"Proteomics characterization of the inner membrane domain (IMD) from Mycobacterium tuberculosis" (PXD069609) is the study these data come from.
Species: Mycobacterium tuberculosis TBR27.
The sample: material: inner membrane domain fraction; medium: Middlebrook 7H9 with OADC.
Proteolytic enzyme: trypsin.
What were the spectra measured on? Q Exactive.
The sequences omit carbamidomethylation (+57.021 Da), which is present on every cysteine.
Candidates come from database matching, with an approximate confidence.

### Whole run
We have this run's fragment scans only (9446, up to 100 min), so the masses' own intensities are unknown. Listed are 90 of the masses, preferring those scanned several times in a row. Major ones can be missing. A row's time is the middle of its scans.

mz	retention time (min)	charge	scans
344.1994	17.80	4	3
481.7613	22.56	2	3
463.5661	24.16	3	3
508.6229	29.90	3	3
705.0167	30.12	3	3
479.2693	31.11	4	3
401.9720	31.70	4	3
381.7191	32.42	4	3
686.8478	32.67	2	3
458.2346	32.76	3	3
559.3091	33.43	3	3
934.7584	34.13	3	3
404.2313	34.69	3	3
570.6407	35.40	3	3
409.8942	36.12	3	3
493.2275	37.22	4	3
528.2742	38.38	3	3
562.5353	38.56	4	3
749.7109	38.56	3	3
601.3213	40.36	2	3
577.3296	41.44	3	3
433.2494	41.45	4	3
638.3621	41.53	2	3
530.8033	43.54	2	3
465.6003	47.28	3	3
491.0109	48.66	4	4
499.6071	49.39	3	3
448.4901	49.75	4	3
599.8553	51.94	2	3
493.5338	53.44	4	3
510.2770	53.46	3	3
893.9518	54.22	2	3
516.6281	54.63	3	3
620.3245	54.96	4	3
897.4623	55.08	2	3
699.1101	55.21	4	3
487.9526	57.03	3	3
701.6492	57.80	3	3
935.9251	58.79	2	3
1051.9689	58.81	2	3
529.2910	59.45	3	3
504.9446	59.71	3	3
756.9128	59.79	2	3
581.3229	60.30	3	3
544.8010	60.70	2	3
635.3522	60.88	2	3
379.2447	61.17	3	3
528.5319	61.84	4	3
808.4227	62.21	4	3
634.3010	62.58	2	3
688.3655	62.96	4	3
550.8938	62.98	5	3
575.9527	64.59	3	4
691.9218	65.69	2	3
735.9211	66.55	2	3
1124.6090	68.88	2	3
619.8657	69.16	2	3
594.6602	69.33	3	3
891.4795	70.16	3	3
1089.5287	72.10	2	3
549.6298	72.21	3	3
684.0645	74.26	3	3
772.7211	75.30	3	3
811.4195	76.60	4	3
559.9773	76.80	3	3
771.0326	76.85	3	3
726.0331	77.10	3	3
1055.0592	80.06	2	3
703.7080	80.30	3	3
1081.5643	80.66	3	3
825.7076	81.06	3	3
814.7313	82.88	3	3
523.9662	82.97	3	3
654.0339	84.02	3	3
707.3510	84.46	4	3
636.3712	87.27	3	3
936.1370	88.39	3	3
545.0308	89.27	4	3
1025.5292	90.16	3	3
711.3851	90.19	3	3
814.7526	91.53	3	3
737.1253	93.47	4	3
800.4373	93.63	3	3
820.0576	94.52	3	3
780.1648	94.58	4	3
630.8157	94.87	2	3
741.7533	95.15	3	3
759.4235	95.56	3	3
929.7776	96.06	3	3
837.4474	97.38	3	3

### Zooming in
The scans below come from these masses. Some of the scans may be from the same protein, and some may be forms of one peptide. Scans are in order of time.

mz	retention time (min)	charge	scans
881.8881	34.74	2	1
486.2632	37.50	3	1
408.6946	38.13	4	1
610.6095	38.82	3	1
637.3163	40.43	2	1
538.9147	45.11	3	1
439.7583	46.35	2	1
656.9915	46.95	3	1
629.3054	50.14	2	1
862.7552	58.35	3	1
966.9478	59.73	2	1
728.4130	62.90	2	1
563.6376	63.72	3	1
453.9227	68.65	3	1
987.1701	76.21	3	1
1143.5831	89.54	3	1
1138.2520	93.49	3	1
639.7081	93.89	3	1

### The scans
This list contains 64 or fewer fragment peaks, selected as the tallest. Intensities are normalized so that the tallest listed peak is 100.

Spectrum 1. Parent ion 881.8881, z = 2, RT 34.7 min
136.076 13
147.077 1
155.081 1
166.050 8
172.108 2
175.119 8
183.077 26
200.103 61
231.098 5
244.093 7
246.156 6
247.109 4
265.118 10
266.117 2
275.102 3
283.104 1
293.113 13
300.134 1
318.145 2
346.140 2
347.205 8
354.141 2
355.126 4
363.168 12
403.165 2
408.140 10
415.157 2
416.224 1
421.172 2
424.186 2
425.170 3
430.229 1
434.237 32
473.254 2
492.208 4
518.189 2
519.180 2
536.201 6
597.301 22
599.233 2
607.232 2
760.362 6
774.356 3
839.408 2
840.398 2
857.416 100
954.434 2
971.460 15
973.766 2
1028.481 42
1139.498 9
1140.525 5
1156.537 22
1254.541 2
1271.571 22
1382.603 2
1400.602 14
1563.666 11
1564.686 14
Peak assignments: [(136.076, "immonium Y"), (172.108, "a2"), (175.119, "y1"), (183.077, "b2-NH3"), (200.103, "b2"), (244.093, "internal DQ"), (246.156, "y2"), (265.118, "internal YE-CO"), (266.117, "internal YE-CO iso1"), (275.102, "internal YE-H2O"), (293.113, "internal YE"), (300.134, "internal QGN"), (346.140, "b3-NH3"), (347.205, "y3"), (363.168, "b3"), (403.165, "internal QYE-H2O"), (408.140, "internal YED"), (415.157, "internal DQGN"), (416.224, "y4-H2O"), (421.172, "internal QYE"), (424.186, "internal PYY"), (434.237, "y4"), (492.208, "b4"), (536.201, "internal QYED"), (597.301, "y5"), (607.232, "b5"), (760.362, "y6"), (839.408, "y7-H2O"), (840.398, "y7-NH3"), (857.416, "y7"), (954.434, "y8-NH3"), (971.460, "y8"), (1028.481, "y9"), (1156.537, "y10"), (1254.541, "y11-NH3"), (1271.571, "y11"), (1382.603, "y12-H2O"), (1400.602, "y12"), (1563.666, "y13"), (1564.686, "y13 iso1")]
Sequence: AQYEDQGNPYYSTAR (99%)
From: Biotin-dependent 3-methylcrotonyl-coenzyme A carboxylase beta1 subunit (accD1, I6YDK7)

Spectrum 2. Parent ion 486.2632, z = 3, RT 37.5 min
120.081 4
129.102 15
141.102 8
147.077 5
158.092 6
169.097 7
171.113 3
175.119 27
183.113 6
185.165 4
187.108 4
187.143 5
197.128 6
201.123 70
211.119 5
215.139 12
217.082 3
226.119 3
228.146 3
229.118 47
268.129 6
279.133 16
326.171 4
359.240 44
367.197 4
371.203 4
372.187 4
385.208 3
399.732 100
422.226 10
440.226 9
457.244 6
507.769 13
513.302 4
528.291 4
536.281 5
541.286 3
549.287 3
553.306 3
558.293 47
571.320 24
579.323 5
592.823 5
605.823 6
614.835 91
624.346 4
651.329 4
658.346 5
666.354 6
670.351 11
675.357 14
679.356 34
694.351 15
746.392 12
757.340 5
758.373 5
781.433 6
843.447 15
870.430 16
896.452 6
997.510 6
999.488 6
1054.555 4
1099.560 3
Peak assignments: [(158.092, "y1-NH3"), (175.119, "y1"), (187.143, "internal IT-CO"), (197.128, "internal IT-H2O"), (201.123, "a2"), (215.139, "internal IT"), (217.082, "internal TD"), (228.146, "y2-H2O"), (229.118, "b2"), (326.171, "internal PDL"), (359.240, "y3"), (399.732, "y7^2"), (440.226, "internal DARP"), (457.244, "y8^2"), (507.769, "y9^2"), (549.287, "y10-H2O^2"), (553.306, "y5-H2O"), (558.293, "y10^2"), (571.320, "y5"), (614.835, "y11^2"), (670.351, "y12-H2O^2"), (679.356, "y12^2"), (781.433, "y7-NH3"), (896.452, "y8-NH3"), (997.510, "y9-NH3")]
Sequence: VEITTDARPDLAR (99%)
From: Uncharacterized glycosyl hydrolase Rv3401 (Rv3401, P9WN13)

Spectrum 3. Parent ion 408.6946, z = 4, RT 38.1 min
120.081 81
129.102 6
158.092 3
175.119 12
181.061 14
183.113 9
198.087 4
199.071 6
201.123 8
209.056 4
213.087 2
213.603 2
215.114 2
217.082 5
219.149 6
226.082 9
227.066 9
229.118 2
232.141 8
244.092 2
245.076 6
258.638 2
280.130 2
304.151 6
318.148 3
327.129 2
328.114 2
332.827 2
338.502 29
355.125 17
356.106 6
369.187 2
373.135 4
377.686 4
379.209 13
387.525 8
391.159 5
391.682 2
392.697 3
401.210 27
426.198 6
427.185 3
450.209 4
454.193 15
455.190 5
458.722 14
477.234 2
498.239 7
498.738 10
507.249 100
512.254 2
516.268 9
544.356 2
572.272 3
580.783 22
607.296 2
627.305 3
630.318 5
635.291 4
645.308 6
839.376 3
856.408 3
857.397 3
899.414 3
Peak assignments: [(120.081, "immonium F"), (158.092, "y1-NH3"), (175.119, "y1"), (201.123, "internal EV-CO"), (213.087, "internal PD"), (215.114, "y2-NH3"), (217.082, "internal DE-CO"), (226.082, "b2-H2O"), (227.066, "b2-NH3"), (229.118, "internal EV"), (232.141, "y2"), (244.092, "b2"), (245.076, "internal DE"), (258.638, "y4^2"), (338.502, "y8^3"), (355.125, "b3-H2O"), (356.106, "b3-NH3"), (369.187, "internal PDR"), (373.135, "b3"), (379.209, "y3"), (387.525, "y9^3"), (392.697, "y6-NH3^2"), (401.210, "y6^2"), (450.209, "y7-NH3^2"), (454.193, "b4-H2O"), (455.190, "b4-H2O iso1"), (458.722, "y7^2"), (498.239, "y8-H2O^2"), (498.738, "y8-NH3^2"), (507.249, "y8^2"), (516.268, "y4"), (572.272, "y9-NH3^2"), (580.783, "y9^2"), (630.318, "y10^2"), (635.291, "internal PDREH"), (645.308, "y5"), (899.414, "y7-NH3")]
Sequence: QDEVFPDREHFGR (99%)
From: Biotin-dependent 3-methylcrotonyl-coenzyme A carboxylase beta1 subunit (accD1, I6YDK7)

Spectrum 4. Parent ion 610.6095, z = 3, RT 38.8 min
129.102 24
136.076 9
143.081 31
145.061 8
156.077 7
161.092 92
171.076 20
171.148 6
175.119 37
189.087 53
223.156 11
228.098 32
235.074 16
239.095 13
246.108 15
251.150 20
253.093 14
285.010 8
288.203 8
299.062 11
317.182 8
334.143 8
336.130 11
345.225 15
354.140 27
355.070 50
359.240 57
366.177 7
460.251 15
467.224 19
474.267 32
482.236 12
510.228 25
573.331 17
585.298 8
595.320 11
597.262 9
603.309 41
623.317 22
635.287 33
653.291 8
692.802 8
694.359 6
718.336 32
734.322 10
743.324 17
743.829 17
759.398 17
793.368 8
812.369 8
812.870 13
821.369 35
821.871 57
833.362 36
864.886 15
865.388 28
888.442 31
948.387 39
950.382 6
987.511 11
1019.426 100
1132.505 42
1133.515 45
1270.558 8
Peak assignments: [(145.061, "internal SG"), (161.092, "a2"), (171.076, "b2-H2O"), (175.119, "y1"), (189.087, "b2"), (223.156, "internal HL-CO"), (228.098, "b3-H2O"), (246.108, "b3"), (251.150, "internal HL"), (253.093, "internal DH"), (288.203, "y2"), (336.130, "internal TDH-H2O"), (354.140, "internal TDH"), (359.240, "y3"), (366.177, "internal DHL"), (467.224, "internal TDHL"), (474.267, "y4"), (585.298, "y5-H2O"), (603.309, "y5"), (635.287, "y11^2"), (692.802, "y12^2"), (718.336, "y6"), (734.322, "y13-H2O^2"), (743.324, "y13^2"), (743.829, "y13^2 iso1"), (812.369, "y15-H2O^2"), (812.870, "y15-H2O^2 iso1"), (821.369, "y15^2"), (821.871, "y15^2 iso1"), (833.362, "y7"), (864.886, "y16^2"), (865.388, "y16^2 iso1"), (948.387, "y8"), (1019.426, "y9"), (1132.505, "y10"), (1133.515, "y10 iso1")]
Sequence: TSGVTDHLADDDEDALR (99%)
From: Biotin-dependent 3-methylcrotonyl-coenzyme A carboxylase beta1 subunit (accD1, I6YDK7)

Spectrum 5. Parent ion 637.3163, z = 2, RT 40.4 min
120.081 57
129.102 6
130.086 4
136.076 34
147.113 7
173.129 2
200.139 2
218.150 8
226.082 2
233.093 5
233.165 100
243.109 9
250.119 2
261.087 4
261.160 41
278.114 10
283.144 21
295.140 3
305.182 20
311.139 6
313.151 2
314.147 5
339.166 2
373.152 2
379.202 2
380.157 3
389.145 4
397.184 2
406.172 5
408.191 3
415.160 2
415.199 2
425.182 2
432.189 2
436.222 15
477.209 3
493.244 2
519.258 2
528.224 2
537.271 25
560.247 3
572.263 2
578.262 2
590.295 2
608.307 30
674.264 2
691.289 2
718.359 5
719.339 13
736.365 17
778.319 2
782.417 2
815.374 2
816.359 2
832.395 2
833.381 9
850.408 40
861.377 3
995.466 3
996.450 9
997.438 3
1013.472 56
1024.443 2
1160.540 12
Peak assignments: [(120.081, "immonium F"), (129.102, "y1-H2O"), (130.086, "y1-NH3"), (136.076, "immonium Y"), (147.113, "y1"), (200.139, "y2-H2O"), (218.150, "y2"), (233.093, "internal TM"), (233.165, "a2"), (243.109, "internal NQ"), (250.119, "internal YN-CO"), (261.160, "b2"), (278.114, "internal YN"), (283.144, "internal FY-CO"), (305.182, "y3"), (311.139, "internal FY"), (314.147, "internal NQA"), (406.172, "internal YNQ"), (415.199, "internal NQAT"), (425.182, "internal FYN"), (432.189, "internal QATM"), (436.222, "y4"), (477.209, "internal YNQA"), (519.258, "y5-H2O"), (537.271, "y5"), (572.263, "y10-NH3^2"), (590.295, "y6-H2O"), (608.307, "y6"), (718.359, "y7-H2O"), (736.365, "y7"), (832.395, "y8-H2O"), (833.381, "y8-NH3"), (850.408, "y8"), (995.466, "y9-H2O"), (996.450, "y9-NH3"), (997.438, "y9-NH3 iso1"), (1013.472, "y9"), (1160.540, "y10")]
Sequence: IFYNQATMSAK (99%)
From: Biotin-dependent 3-methylcrotonyl-coenzyme A carboxylase beta1 subunit (accD1, I6YDK7)

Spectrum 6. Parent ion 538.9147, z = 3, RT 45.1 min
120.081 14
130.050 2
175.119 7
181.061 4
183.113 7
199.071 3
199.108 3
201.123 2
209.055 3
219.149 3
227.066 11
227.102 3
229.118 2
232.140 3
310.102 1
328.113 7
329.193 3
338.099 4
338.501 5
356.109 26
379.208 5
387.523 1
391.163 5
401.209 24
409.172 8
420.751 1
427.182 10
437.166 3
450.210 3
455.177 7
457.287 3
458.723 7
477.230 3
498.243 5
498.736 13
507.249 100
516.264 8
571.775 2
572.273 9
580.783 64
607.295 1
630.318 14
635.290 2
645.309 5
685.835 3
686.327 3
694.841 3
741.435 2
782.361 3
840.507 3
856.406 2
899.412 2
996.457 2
Against scan 3, this peptide measures about 17.03 Da lighter. Recurring here: scan 3's y3, y4, y5, y6^2, y7^2, y8^2, y9^2 and y10^2. Shifted by that mass: that scan's b2 to 227.066, b3 to 356.109.
Peak assignments: [(120.081, "immonium F"), (175.119, "y1"), (199.071, "a2"), (201.123, "internal EV-CO"), (209.055, "b2-H2O"), (227.066, "b2"), (229.118, "internal EV"), (232.140, "y2"), (328.113, "a3"), (338.099, "b3-H2O"), (356.109, "b3"), (379.208, "y3"), (401.209, "y6^2"), (427.182, "a4"), (437.166, "b4-H2O"), (450.210, "y7-NH3^2"), (455.177, "b4"), (458.723, "y7^2"), (498.243, "y8-H2O^2"), (498.736, "y8-NH3^2"), (507.249, "y8^2"), (516.264, "y4"), (571.775, "y9-H2O^2"), (572.273, "y9-NH3^2"), (580.783, "y9^2"), (630.318, "y10^2"), (635.290, "internal PDREH"), (645.309, "y5"), (685.835, "y11-H2O^2"), (686.327, "y11-NH3^2"), (694.841, "y11^2"), (782.361, "internal PDREHF"), (899.412, "y7-NH3"), (996.457, "y8-NH3")]
Sequence: (pyro)-QDEVFPDREHFGR (99%)
From: Biotin-dependent 3-methylcrotonyl-coenzyme A carboxylase beta1 subunit (accD1, I6YDK7)

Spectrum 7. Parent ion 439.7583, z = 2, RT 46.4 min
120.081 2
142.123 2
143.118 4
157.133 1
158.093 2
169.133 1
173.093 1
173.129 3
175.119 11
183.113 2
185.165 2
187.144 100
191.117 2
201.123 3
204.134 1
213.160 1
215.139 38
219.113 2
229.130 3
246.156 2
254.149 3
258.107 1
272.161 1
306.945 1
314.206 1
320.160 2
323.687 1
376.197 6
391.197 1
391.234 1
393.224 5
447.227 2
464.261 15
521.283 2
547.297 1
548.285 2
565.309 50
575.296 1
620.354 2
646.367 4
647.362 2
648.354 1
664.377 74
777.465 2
Peak assignments: [(120.081, "immonium F"), (158.093, "y1-NH3"), (173.093, "internal TA"), (173.129, "internal VT-CO"), (175.119, "y1"), (183.113, "internal VT-H2O"), (185.165, "internal LV-CO"), (187.144, "a2"), (191.117, "internal AF-CO"), (201.123, "internal VT"), (213.160, "internal LV"), (215.139, "b2"), (219.113, "internal AF"), (229.130, "y2-NH3"), (246.156, "y2"), (254.149, "internal VTA-H2O"), (272.161, "internal VTA"), (314.206, "b3"), (320.160, "internal TAF"), (323.687, "y6-H2O^2"), (376.197, "y3-NH3"), (391.197, "internal TAFA"), (393.224, "y3"), (464.261, "y4"), (547.297, "y5-H2O"), (548.285, "y5-NH3"), (565.309, "y5"), (646.367, "y6-H2O"), (647.362, "y6-H2O iso1"), (648.354, "y6-H2O iso2"), (664.377, "y6"), (777.465, "y7")]
Sequence: TLVTAFAR (99%)
From: Biotin-dependent 3-methylcrotonyl-coenzyme A carboxylase beta1 subunit (accD1, I6YDK7)

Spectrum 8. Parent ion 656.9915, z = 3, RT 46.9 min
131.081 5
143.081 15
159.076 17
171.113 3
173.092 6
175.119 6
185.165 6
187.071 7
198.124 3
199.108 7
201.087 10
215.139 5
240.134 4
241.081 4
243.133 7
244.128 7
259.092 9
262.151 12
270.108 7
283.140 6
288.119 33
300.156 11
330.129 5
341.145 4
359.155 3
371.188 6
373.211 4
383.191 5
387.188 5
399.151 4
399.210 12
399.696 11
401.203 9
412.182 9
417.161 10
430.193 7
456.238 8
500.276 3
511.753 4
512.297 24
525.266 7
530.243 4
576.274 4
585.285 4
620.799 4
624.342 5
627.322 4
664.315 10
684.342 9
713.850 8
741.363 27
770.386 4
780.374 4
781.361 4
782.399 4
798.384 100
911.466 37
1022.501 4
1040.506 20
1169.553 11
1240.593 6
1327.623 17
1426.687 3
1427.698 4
Peak assignments: [(131.081, "internal TG-CO"), (143.081, "b2"), (159.076, "internal TG"), (171.113, "internal LG"), (173.092, "internal AT"), (175.119, "y1"), (187.071, "internal GE"), (201.087, "internal AE"), (215.139, "internal EI-CO"), (241.081, "internal EE-H2O"), (243.133, "internal EI"), (244.128, "b3"), (259.092, "internal EE"), (262.151, "y2"), (270.108, "internal TGE-H2O"), (283.140, "b4-H2O"), (288.119, "internal TGE"), (300.156, "internal GEI"), (330.129, "internal AEE"), (359.155, "internal ATGE"), (371.188, "y7^2"), (387.188, "internal VSAE"), (399.210, "y3"), (399.696, "y8^2"), (401.203, "internal TGEI"), (412.182, "b5-H2O"), (417.161, "internal SAEE"), (430.193, "b5"), (456.238, "y9^2"), (511.753, "y10-H2O^2"), (512.297, "y4"), (525.266, "b6-H2O"), (576.274, "y11-H2O^2"), (585.285, "y11^2"), (620.799, "y12^2"), (627.322, "y5"), (664.315, "y13^2"), (684.342, "y6"), (713.850, "y14^2"), (741.363, "y7"), (770.386, "y15^2"), (780.374, "y8-H2O"), (781.361, "y8-NH3"), (782.399, "b9-H2O"), (798.384, "y8"), (911.466, "y9"), (1022.501, "y10-H2O"), (1040.506, "y10"), (1169.553, "y11"), (1240.593, "y12"), (1327.623, "y13"), (1426.687, "y14"), (1427.698, "y14 iso1")]
Sequence: AATGEIVSAEELGGGDLHSR (99%)
From: Biotin-dependent 3-methylcrotonyl-coenzyme A carboxylase beta1 subunit (accD1, I6YDK7)

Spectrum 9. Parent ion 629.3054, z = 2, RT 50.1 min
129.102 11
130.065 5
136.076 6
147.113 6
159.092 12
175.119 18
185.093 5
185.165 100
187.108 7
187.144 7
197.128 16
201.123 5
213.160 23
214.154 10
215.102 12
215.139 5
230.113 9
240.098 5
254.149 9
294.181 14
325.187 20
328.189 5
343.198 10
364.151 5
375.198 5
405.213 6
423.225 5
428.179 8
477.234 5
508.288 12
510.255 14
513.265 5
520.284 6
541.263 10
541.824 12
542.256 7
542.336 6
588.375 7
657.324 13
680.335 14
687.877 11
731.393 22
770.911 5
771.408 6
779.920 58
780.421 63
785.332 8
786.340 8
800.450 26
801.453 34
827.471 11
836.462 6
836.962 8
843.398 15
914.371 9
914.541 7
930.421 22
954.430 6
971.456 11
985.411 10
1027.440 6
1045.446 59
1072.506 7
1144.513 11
Peak assignments: [(129.102, "y1-H2O"), (147.113, "y1"), (185.165, "a2"), (213.160, "b2"), (294.181, "y2"), (328.189, "b3"), (364.151, "internal SEF"), (405.213, "y3-H2O"), (423.225, "y3"), (510.255, "y4"), (657.324, "y5"), (930.421, "y8"), (1027.440, "y9-H2O"), (1045.446, "y9"), (1144.513, "y10")]
Sequence: IVDGSEFSEFK (99%)
From: Biotin-dependent 3-methylcrotonyl-coenzyme A carboxylase beta1 subunit (accD1, I6YDK7)

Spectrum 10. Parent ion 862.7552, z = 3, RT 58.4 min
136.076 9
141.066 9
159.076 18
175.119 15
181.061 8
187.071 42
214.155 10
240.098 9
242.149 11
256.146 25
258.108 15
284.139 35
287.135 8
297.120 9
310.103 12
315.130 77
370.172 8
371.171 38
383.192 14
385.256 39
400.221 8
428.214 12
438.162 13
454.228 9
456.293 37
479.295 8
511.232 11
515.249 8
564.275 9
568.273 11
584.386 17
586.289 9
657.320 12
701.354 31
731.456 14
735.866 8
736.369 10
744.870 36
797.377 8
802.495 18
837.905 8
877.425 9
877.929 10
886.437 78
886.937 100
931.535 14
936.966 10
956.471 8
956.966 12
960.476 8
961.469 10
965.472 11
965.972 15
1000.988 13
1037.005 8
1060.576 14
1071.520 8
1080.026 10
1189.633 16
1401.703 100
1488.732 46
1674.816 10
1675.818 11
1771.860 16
Peak assignments: [(159.076, "a2"), (175.119, "y1"), (187.071, "b2"), (214.155, "internal QL-CO"), (240.098, "internal EQ-H2O"), (242.149, "internal QL"), (256.146, "internal PW-CO"), (258.108, "internal EQ"), (284.139, "internal PW"), (287.135, "a3"), (297.120, "b3-H2O"), (315.130, "b3"), (371.171, "internal PWS"), (385.256, "y3"), (400.221, "a4"), (428.214, "b4"), (456.293, "y4"), (515.249, "b5"), (568.273, "b6-H2O"), (584.386, "y5"), (586.289, "b6"), (657.320, "b7"), (701.354, "y12^2"), (731.456, "y6"), (735.866, "y13-H2O^2"), (736.369, "y13-H2O^2 iso1"), (744.870, "y13^2"), (797.377, "b9-H2O"), (802.495, "y7"), (837.905, "y14^2"), (877.425, "y15-H2O^2"), (877.929, "y15-NH3^2"), (886.437, "y15^2"), (886.937, "y15^2 iso1"), (931.535, "y8"), (936.966, "y16^2"), (956.471, "y17-H2O^2"), (956.966, "y17-NH3^2"), (965.472, "y17^2"), (965.972, "y17^2 iso1"), (1000.988, "y18^2"), (1060.576, "y9"), (1071.520, "y20-NH3^2"), (1080.026, "y20^2"), (1401.703, "y12"), (1488.732, "y13"), (1674.816, "y14"), (1675.818, "y14 iso1"), (1771.860, "y15")]
Sequence: GEQLSAAGTPWSPDEEEAFKAPIR (99%)
From: Biotin-dependent 3-methylcrotonyl-coenzyme A carboxylase beta1 subunit (accD1, I6YDK7)

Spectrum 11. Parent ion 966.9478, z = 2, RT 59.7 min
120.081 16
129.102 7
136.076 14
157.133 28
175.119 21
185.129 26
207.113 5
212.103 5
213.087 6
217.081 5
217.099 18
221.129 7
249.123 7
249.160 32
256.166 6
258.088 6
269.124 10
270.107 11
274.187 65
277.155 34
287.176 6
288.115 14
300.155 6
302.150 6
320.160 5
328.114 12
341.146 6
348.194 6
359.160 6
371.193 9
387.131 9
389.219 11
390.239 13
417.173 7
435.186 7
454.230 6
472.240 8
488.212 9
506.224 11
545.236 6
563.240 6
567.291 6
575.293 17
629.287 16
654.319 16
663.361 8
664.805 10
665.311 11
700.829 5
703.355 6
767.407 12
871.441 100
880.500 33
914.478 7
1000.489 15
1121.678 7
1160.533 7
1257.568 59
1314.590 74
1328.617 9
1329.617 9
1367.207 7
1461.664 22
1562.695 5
Peak assignments: [(120.081, "immonium F"), (157.133, "a2"), (175.119, "y1"), (185.129, "b2"), (217.081, "internal DT"), (221.129, "internal TF-CO"), (249.123, "internal TF"), (256.166, "b3"), (258.088, "internal PC"), (270.107, "internal ADT-H2O"), (274.187, "y2"), (288.115, "internal ADT"), (300.155, "internal IAD"), (302.150, "internal FGP"), (371.193, "b4"), (387.131, "internal PCE"), (435.186, "internal ADTF"), (454.230, "b5-H2O"), (472.240, "b5"), (575.293, "y4"), (629.287, "y10^2"), (703.355, "y5"), (871.441, "y7"), (1000.489, "y8"), (1257.568, "y10"), (1314.590, "y11"), (1461.664, "y12"), (1562.695, "y13")]
Sequence: AIADTFGPCEPAQWDVR (99%)
From: Biotin-dependent 3-methylcrotonyl-coenzyme A carboxylase beta1 subunit (accD1, I6YDK7)

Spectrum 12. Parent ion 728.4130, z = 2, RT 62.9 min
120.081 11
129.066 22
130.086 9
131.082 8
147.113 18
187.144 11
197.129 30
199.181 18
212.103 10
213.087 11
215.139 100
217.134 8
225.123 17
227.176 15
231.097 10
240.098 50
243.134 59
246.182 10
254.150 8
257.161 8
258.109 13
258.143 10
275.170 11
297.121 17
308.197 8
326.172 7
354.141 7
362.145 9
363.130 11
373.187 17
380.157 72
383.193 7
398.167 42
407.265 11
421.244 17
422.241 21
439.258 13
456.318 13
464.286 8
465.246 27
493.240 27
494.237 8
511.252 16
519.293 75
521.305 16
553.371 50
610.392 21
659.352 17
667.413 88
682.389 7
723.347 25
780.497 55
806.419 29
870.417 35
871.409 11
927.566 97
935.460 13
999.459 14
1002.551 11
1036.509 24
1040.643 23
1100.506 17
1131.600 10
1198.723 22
Peak assignments: [(120.081, "immonium F"), (130.086, "y1-NH3"), (147.113, "y1"), (212.103, "internal GGP"), (240.098, "b2-H2O"), (246.182, "y2"), (258.109, "b2"), (297.121, "b3-H2O"), (308.197, "internal PPL"), (398.167, "b4-H2O"), (407.265, "internal PPLV"), (456.318, "y4"), (464.286, "y9^2"), (511.252, "b5-H2O"), (553.371, "y5"), (610.392, "y6"), (667.413, "y7"), (780.497, "y8"), (927.566, "y9"), (1040.643, "y10"), (1198.723, "y12")]
Sequence: EQGTIFLGGPPLVK (99%)
From: Biotin-dependent 3-methylcrotonyl-coenzyme A carboxylase beta1 subunit (accD1, I6YDK7)

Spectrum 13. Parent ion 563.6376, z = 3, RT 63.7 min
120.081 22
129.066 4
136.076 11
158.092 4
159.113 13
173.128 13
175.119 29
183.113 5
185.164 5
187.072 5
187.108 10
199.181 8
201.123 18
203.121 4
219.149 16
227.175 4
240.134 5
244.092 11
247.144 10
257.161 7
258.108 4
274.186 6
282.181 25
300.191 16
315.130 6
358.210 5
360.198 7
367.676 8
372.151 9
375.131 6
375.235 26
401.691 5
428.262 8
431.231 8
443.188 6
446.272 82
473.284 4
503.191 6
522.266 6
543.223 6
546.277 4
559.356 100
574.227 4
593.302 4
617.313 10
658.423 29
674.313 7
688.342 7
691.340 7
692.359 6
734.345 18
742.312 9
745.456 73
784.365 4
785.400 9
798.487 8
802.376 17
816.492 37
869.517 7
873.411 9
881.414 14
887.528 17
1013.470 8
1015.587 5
Peak assignments: [(158.092, "y1-NH3"), (159.113, "internal SV-CO"), (173.128, "a2"), (175.119, "y1"), (183.113, "b2-H2O"), (187.072, "internal GE"), (187.108, "internal SV"), (201.123, "b2"), (244.092, "internal GGE"), (257.161, "y2-NH3"), (258.108, "internal EQ"), (274.186, "y2"), (282.181, "b3-H2O"), (300.191, "b3"), (315.130, "internal GEQ"), (358.210, "y3-NH3"), (372.151, "internal GGEQ"), (375.131, "internal MGGE"), (375.235, "y3"), (428.262, "y4-H2O"), (431.231, "b4"), (446.272, "y4"), (559.356, "y5"), (658.423, "y6"), (674.313, "b7"), (745.456, "y7"), (784.365, "b8-H2O"), (798.487, "y8-H2O"), (802.376, "b8"), (816.492, "y8"), (869.517, "y9-H2O"), (873.411, "b9"), (887.528, "y9"), (1013.470, "b11-H2O"), (1015.587, "y10")]
Sequence: ISVMGGEQAASVLATVR (99%)
From: Biotin-dependent 3-methylcrotonyl-coenzyme A carboxylase beta1 subunit (accD1, I6YDK7)

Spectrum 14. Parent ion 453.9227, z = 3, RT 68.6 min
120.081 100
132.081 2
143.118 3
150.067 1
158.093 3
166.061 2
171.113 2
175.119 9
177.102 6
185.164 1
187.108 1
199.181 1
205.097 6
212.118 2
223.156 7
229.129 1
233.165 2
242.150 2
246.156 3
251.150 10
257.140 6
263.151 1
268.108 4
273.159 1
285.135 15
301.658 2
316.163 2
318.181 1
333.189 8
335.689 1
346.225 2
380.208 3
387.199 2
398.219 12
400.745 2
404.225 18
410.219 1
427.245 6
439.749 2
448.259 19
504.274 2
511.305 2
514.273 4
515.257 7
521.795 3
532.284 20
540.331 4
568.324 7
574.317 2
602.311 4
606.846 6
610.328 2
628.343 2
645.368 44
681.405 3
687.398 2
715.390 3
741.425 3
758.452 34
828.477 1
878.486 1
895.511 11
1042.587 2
Peak assignments: [(120.081, "immonium F"), (143.118, "internal GL-CO"), (158.093, "y1-NH3"), (171.113, "internal GL"), (175.119, "y1"), (177.102, "a2"), (205.097, "b2"), (223.156, "internal HL-CO"), (229.129, "y2-NH3"), (242.150, "internal LQ"), (246.156, "y2"), (251.150, "internal HL"), (257.140, "internal FH-CO"), (285.135, "internal FH"), (301.658, "b5^2"), (316.163, "y3-NH3"), (318.181, "b3"), (333.189, "y3"), (387.199, "y4-NH3"), (398.219, "internal LFH"), (404.225, "y4"), (439.749, "y8-NH3^2"), (448.259, "y8^2"), (511.305, "internal LFHL"), (515.257, "y5-NH3"), (521.795, "y9^2"), (532.284, "y5"), (574.317, "a5"), (602.311, "b5"), (606.846, "y11^2"), (628.343, "y6-NH3"), (645.368, "y6"), (687.398, "a6"), (715.390, "b6"), (741.425, "y7-NH3"), (758.452, "y7"), (828.477, "b7"), (878.486, "y8-NH3"), (895.511, "y8"), (1042.587, "y9")]
Sequence: FGLFHLLQASAR (99%)
From: Uncharacterized glycosyl hydrolase Rv3401 (Rv3401, P9WN13)

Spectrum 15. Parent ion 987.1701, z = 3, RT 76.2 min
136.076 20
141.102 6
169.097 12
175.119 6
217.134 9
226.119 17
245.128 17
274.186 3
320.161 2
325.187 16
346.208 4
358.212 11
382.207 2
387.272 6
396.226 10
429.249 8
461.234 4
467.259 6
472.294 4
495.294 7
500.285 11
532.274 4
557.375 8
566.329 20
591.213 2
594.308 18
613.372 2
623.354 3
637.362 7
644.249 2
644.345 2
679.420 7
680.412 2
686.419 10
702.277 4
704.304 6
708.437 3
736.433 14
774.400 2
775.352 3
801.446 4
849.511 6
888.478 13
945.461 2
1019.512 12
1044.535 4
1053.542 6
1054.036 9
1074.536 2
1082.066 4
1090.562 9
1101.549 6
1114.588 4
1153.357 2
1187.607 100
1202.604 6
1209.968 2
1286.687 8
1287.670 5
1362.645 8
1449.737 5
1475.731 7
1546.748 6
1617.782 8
Peak assignments: [(136.076, "immonium Y"), (141.102, "internal PA-CO"), (169.097, "internal PA"), (175.119, "y1"), (226.119, "internal PQ"), (274.186, "y2"), (325.187, "internal PQV"), (387.272, "y3"), (396.226, "b4"), (467.259, "internal PQVAA"), (495.294, "b5"), (557.375, "y5"), (566.329, "b6"), (594.308, "y11^2"), (637.362, "b7"), (686.419, "y6"), (708.437, "a8"), (736.433, "b8"), (801.446, "y7"), (849.511, "b9"), (888.478, "y8"), (1019.512, "y9"), (1090.562, "y10"), (1187.607, "y11"), (1286.687, "y12"), (1287.670, "y12 iso1"), (1449.737, "y13"), (1617.782, "y16-NH3")]
Sequence: GIPQVAAVLGSCTAGGAYVPAMSDEAVIVR (99%)
From: Biotin-dependent 3-methylcrotonyl-coenzyme A carboxylase beta1 subunit (accD1, I6YDK7)

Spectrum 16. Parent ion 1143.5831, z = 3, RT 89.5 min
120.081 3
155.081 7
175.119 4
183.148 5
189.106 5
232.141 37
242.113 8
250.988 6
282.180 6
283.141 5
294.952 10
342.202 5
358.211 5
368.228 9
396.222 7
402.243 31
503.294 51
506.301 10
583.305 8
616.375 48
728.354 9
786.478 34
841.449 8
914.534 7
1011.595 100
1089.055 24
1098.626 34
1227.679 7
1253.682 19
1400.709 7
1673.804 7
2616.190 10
Peak assignments: [(120.081, "immonium F"), (155.081, "internal PG"), (175.119, "y1"), (232.141, "y2"), (242.113, "internal PGS"), (282.180, "internal LAP"), (283.141, "internal PGAG"), (342.202, "b3"), (358.211, "internal PFL"), (396.222, "internal PGAGI"), (402.243, "y4"), (503.294, "y5"), (506.301, "y11^2"), (583.305, "b6"), (616.375, "y6"), (786.478, "y8"), (914.534, "y10"), (1011.595, "y11"), (1098.626, "y12"), (1227.679, "y13"), (1253.682, "b12")]
Sequence: LLDPGSPFLELAPLAAGGM(ox)YGDESPGAGIITGIGR (90%)
From: Biotin-dependent 3-methylcrotonyl-coenzyme A carboxylase beta1 subunit (accD1, I6YDK7)

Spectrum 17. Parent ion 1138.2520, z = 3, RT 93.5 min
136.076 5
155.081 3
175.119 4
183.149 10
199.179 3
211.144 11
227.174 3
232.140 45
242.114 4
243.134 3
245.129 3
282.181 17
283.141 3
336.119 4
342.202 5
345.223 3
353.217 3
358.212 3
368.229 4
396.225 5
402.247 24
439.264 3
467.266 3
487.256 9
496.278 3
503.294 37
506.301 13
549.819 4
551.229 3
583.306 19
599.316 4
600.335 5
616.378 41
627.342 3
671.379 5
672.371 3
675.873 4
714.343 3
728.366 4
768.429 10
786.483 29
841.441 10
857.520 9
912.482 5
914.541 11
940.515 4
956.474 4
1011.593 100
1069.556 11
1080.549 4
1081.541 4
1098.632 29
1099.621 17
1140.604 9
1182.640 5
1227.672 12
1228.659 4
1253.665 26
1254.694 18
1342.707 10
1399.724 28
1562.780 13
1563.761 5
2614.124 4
Against scan 16, this peptide measures about 15.99 Da lighter. Shared peaks include scan 16's y5, y6, y8, y10, y11, y11^2, y12 and y13.
Peak assignments: [(136.076, "immonium Y"), (155.081, "internal PG"), (175.119, "y1"), (183.149, "internal PL-CO"), (199.179, "a2"), (211.144, "internal PL"), (227.174, "b2"), (232.140, "y2"), (242.114, "internal PGS"), (243.134, "internal LE"), (245.129, "internal PF"), (282.181, "internal LAP"), (283.141, "internal PGAG"), (336.119, "internal YGD"), (342.202, "b3"), (345.223, "y3"), (353.217, "internal APLA"), (358.212, "internal PFL"), (396.225, "internal PGAGI"), (402.247, "y4"), (467.266, "internal PLAAGG"), (487.256, "internal PFLE"), (496.278, "b5"), (503.294, "y5"), (506.301, "y11^2"), (549.819, "y12^2"), (583.306, "b6"), (599.316, "internal PGSPFL"), (600.335, "internal PFLEL"), (616.378, "y6"), (671.379, "internal PFLELA"), (672.371, "internal PFLELA iso1"), (786.483, "y8"), (857.520, "y9"), (914.541, "y10"), (940.515, "b9"), (1011.593, "y11"), (1069.556, "b10"), (1080.549, "y23^2"), (1098.632, "y12"), (1099.621, "y12 iso1"), (1182.640, "b11"), (1227.672, "y13"), (1228.659, "y13 iso1"), (1253.665, "b12"), (1342.707, "y14"), (1399.724, "y15"), (1562.780, "y16"), (1563.761, "y16 iso1")]
Sequence: LLDPGSPFLELAPLAAGGMYGDESPGAGIITGIGR (99%)
From: Biotin-dependent 3-methylcrotonyl-coenzyme A carboxylase beta1 subunit (accD1, I6YDK7)

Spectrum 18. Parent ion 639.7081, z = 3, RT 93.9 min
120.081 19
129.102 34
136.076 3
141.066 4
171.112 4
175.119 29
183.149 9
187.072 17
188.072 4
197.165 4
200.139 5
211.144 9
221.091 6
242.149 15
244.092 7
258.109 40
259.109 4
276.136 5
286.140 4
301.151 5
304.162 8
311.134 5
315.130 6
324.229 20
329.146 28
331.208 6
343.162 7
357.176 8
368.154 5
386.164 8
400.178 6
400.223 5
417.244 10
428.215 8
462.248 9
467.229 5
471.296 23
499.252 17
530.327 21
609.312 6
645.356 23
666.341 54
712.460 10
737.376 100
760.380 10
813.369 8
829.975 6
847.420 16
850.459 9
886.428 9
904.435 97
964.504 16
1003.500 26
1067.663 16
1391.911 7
Peak assignments: [(120.081, "immonium F"), (175.119, "y1"), (242.149, "internal IAG"), (276.136, "internal AGF"), (324.229, "internal IPL"), (331.208, "y3"), (462.248, "y4"), (471.296, "internal PLLF"), (609.312, "y5"), (666.341, "y6"), (737.376, "y7"), (850.459, "y8"), (964.504, "y9"), (1067.663, "b9")]
Sequence: KIPLLFLQNIAGFMVGR (99%)
From: Biotin-dependent 3-methylcrotonyl-coenzyme A carboxylase beta1 subunit (accD1, I6YDK7)
Probable co-eluting peptide: ADAAVAAGADVVGSDDLIER, 3+, precursor 638.98. Ions: b2 187.072, b3 258.109, y2 304.162, b4 329.146, y3 417.244, b5 428.215, b6 499.252, y4 530.327, y5 645.356, y6 760.380, b10 813.369, y7 847.420, y8 904.435, y9 1003.500

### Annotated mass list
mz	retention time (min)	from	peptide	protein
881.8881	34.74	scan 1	AQYEDQGNPYYSTAR	accD1
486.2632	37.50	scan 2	VEITTDARPDLAR	Rv3401
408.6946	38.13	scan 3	QDEVFPDREHFGR	accD1
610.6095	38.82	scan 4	TSGVTDHLADDDEDALR	accD1
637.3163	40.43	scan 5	IFYNQATMSAK	accD1
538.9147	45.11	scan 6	(pyro)-QDEVFPDREHFGR	accD1
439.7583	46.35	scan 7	TLVTAFAR	accD1
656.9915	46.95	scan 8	AATGEIVSAEELGGGDLHSR	accD1
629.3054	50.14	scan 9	IVDGSEFSEFK	accD1
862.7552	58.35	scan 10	GEQLSAAGTPWSPDEEEAFKAPIR	accD1
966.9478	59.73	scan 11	AIADTFGPCEPAQWDVR	accD1
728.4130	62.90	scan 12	EQGTIFLGGPPLVK	accD1
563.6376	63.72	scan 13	ISVMGGEQAASVLATVR	accD1
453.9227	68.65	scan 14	FGLFHLLQASAR	Rv3401
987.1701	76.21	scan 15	GIPQVAAVLGSCTAGGAYVPAMSDEAVIVR	accD1
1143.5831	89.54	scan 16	LLDPGSPFLELAPLAAGGM(ox)YGDESPGAGIITGIGR	accD1
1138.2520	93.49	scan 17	LLDPGSPFLELAPLAAGGMYGDESPGAGIITGIGR	accD1
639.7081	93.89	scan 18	KIPLLFLQNIAGFMVGR	accD1

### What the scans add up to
- Scans 1, 3, 4, 5, 6, 7, 8, 9, 10, 11, 12, 13, 15, 16, 17 and 18: 14 peptides of Biotin-dependent 3-methylcrotonyl-coenzyme A carboxylase beta1 subunit (accD1, I6YDK7). These scans cover residues 57-91, 147-251, 255-271, 304-314, 320-327, 361-377 and 436-491 of its 529 residues.
- Scans 2 and 14: 2 peptides of Uncharacterized glycosyl hydrolase Rv3401 (Rv3401, P9WN13). These scans cover residues 234-246 and 328-339 of its 786 residues.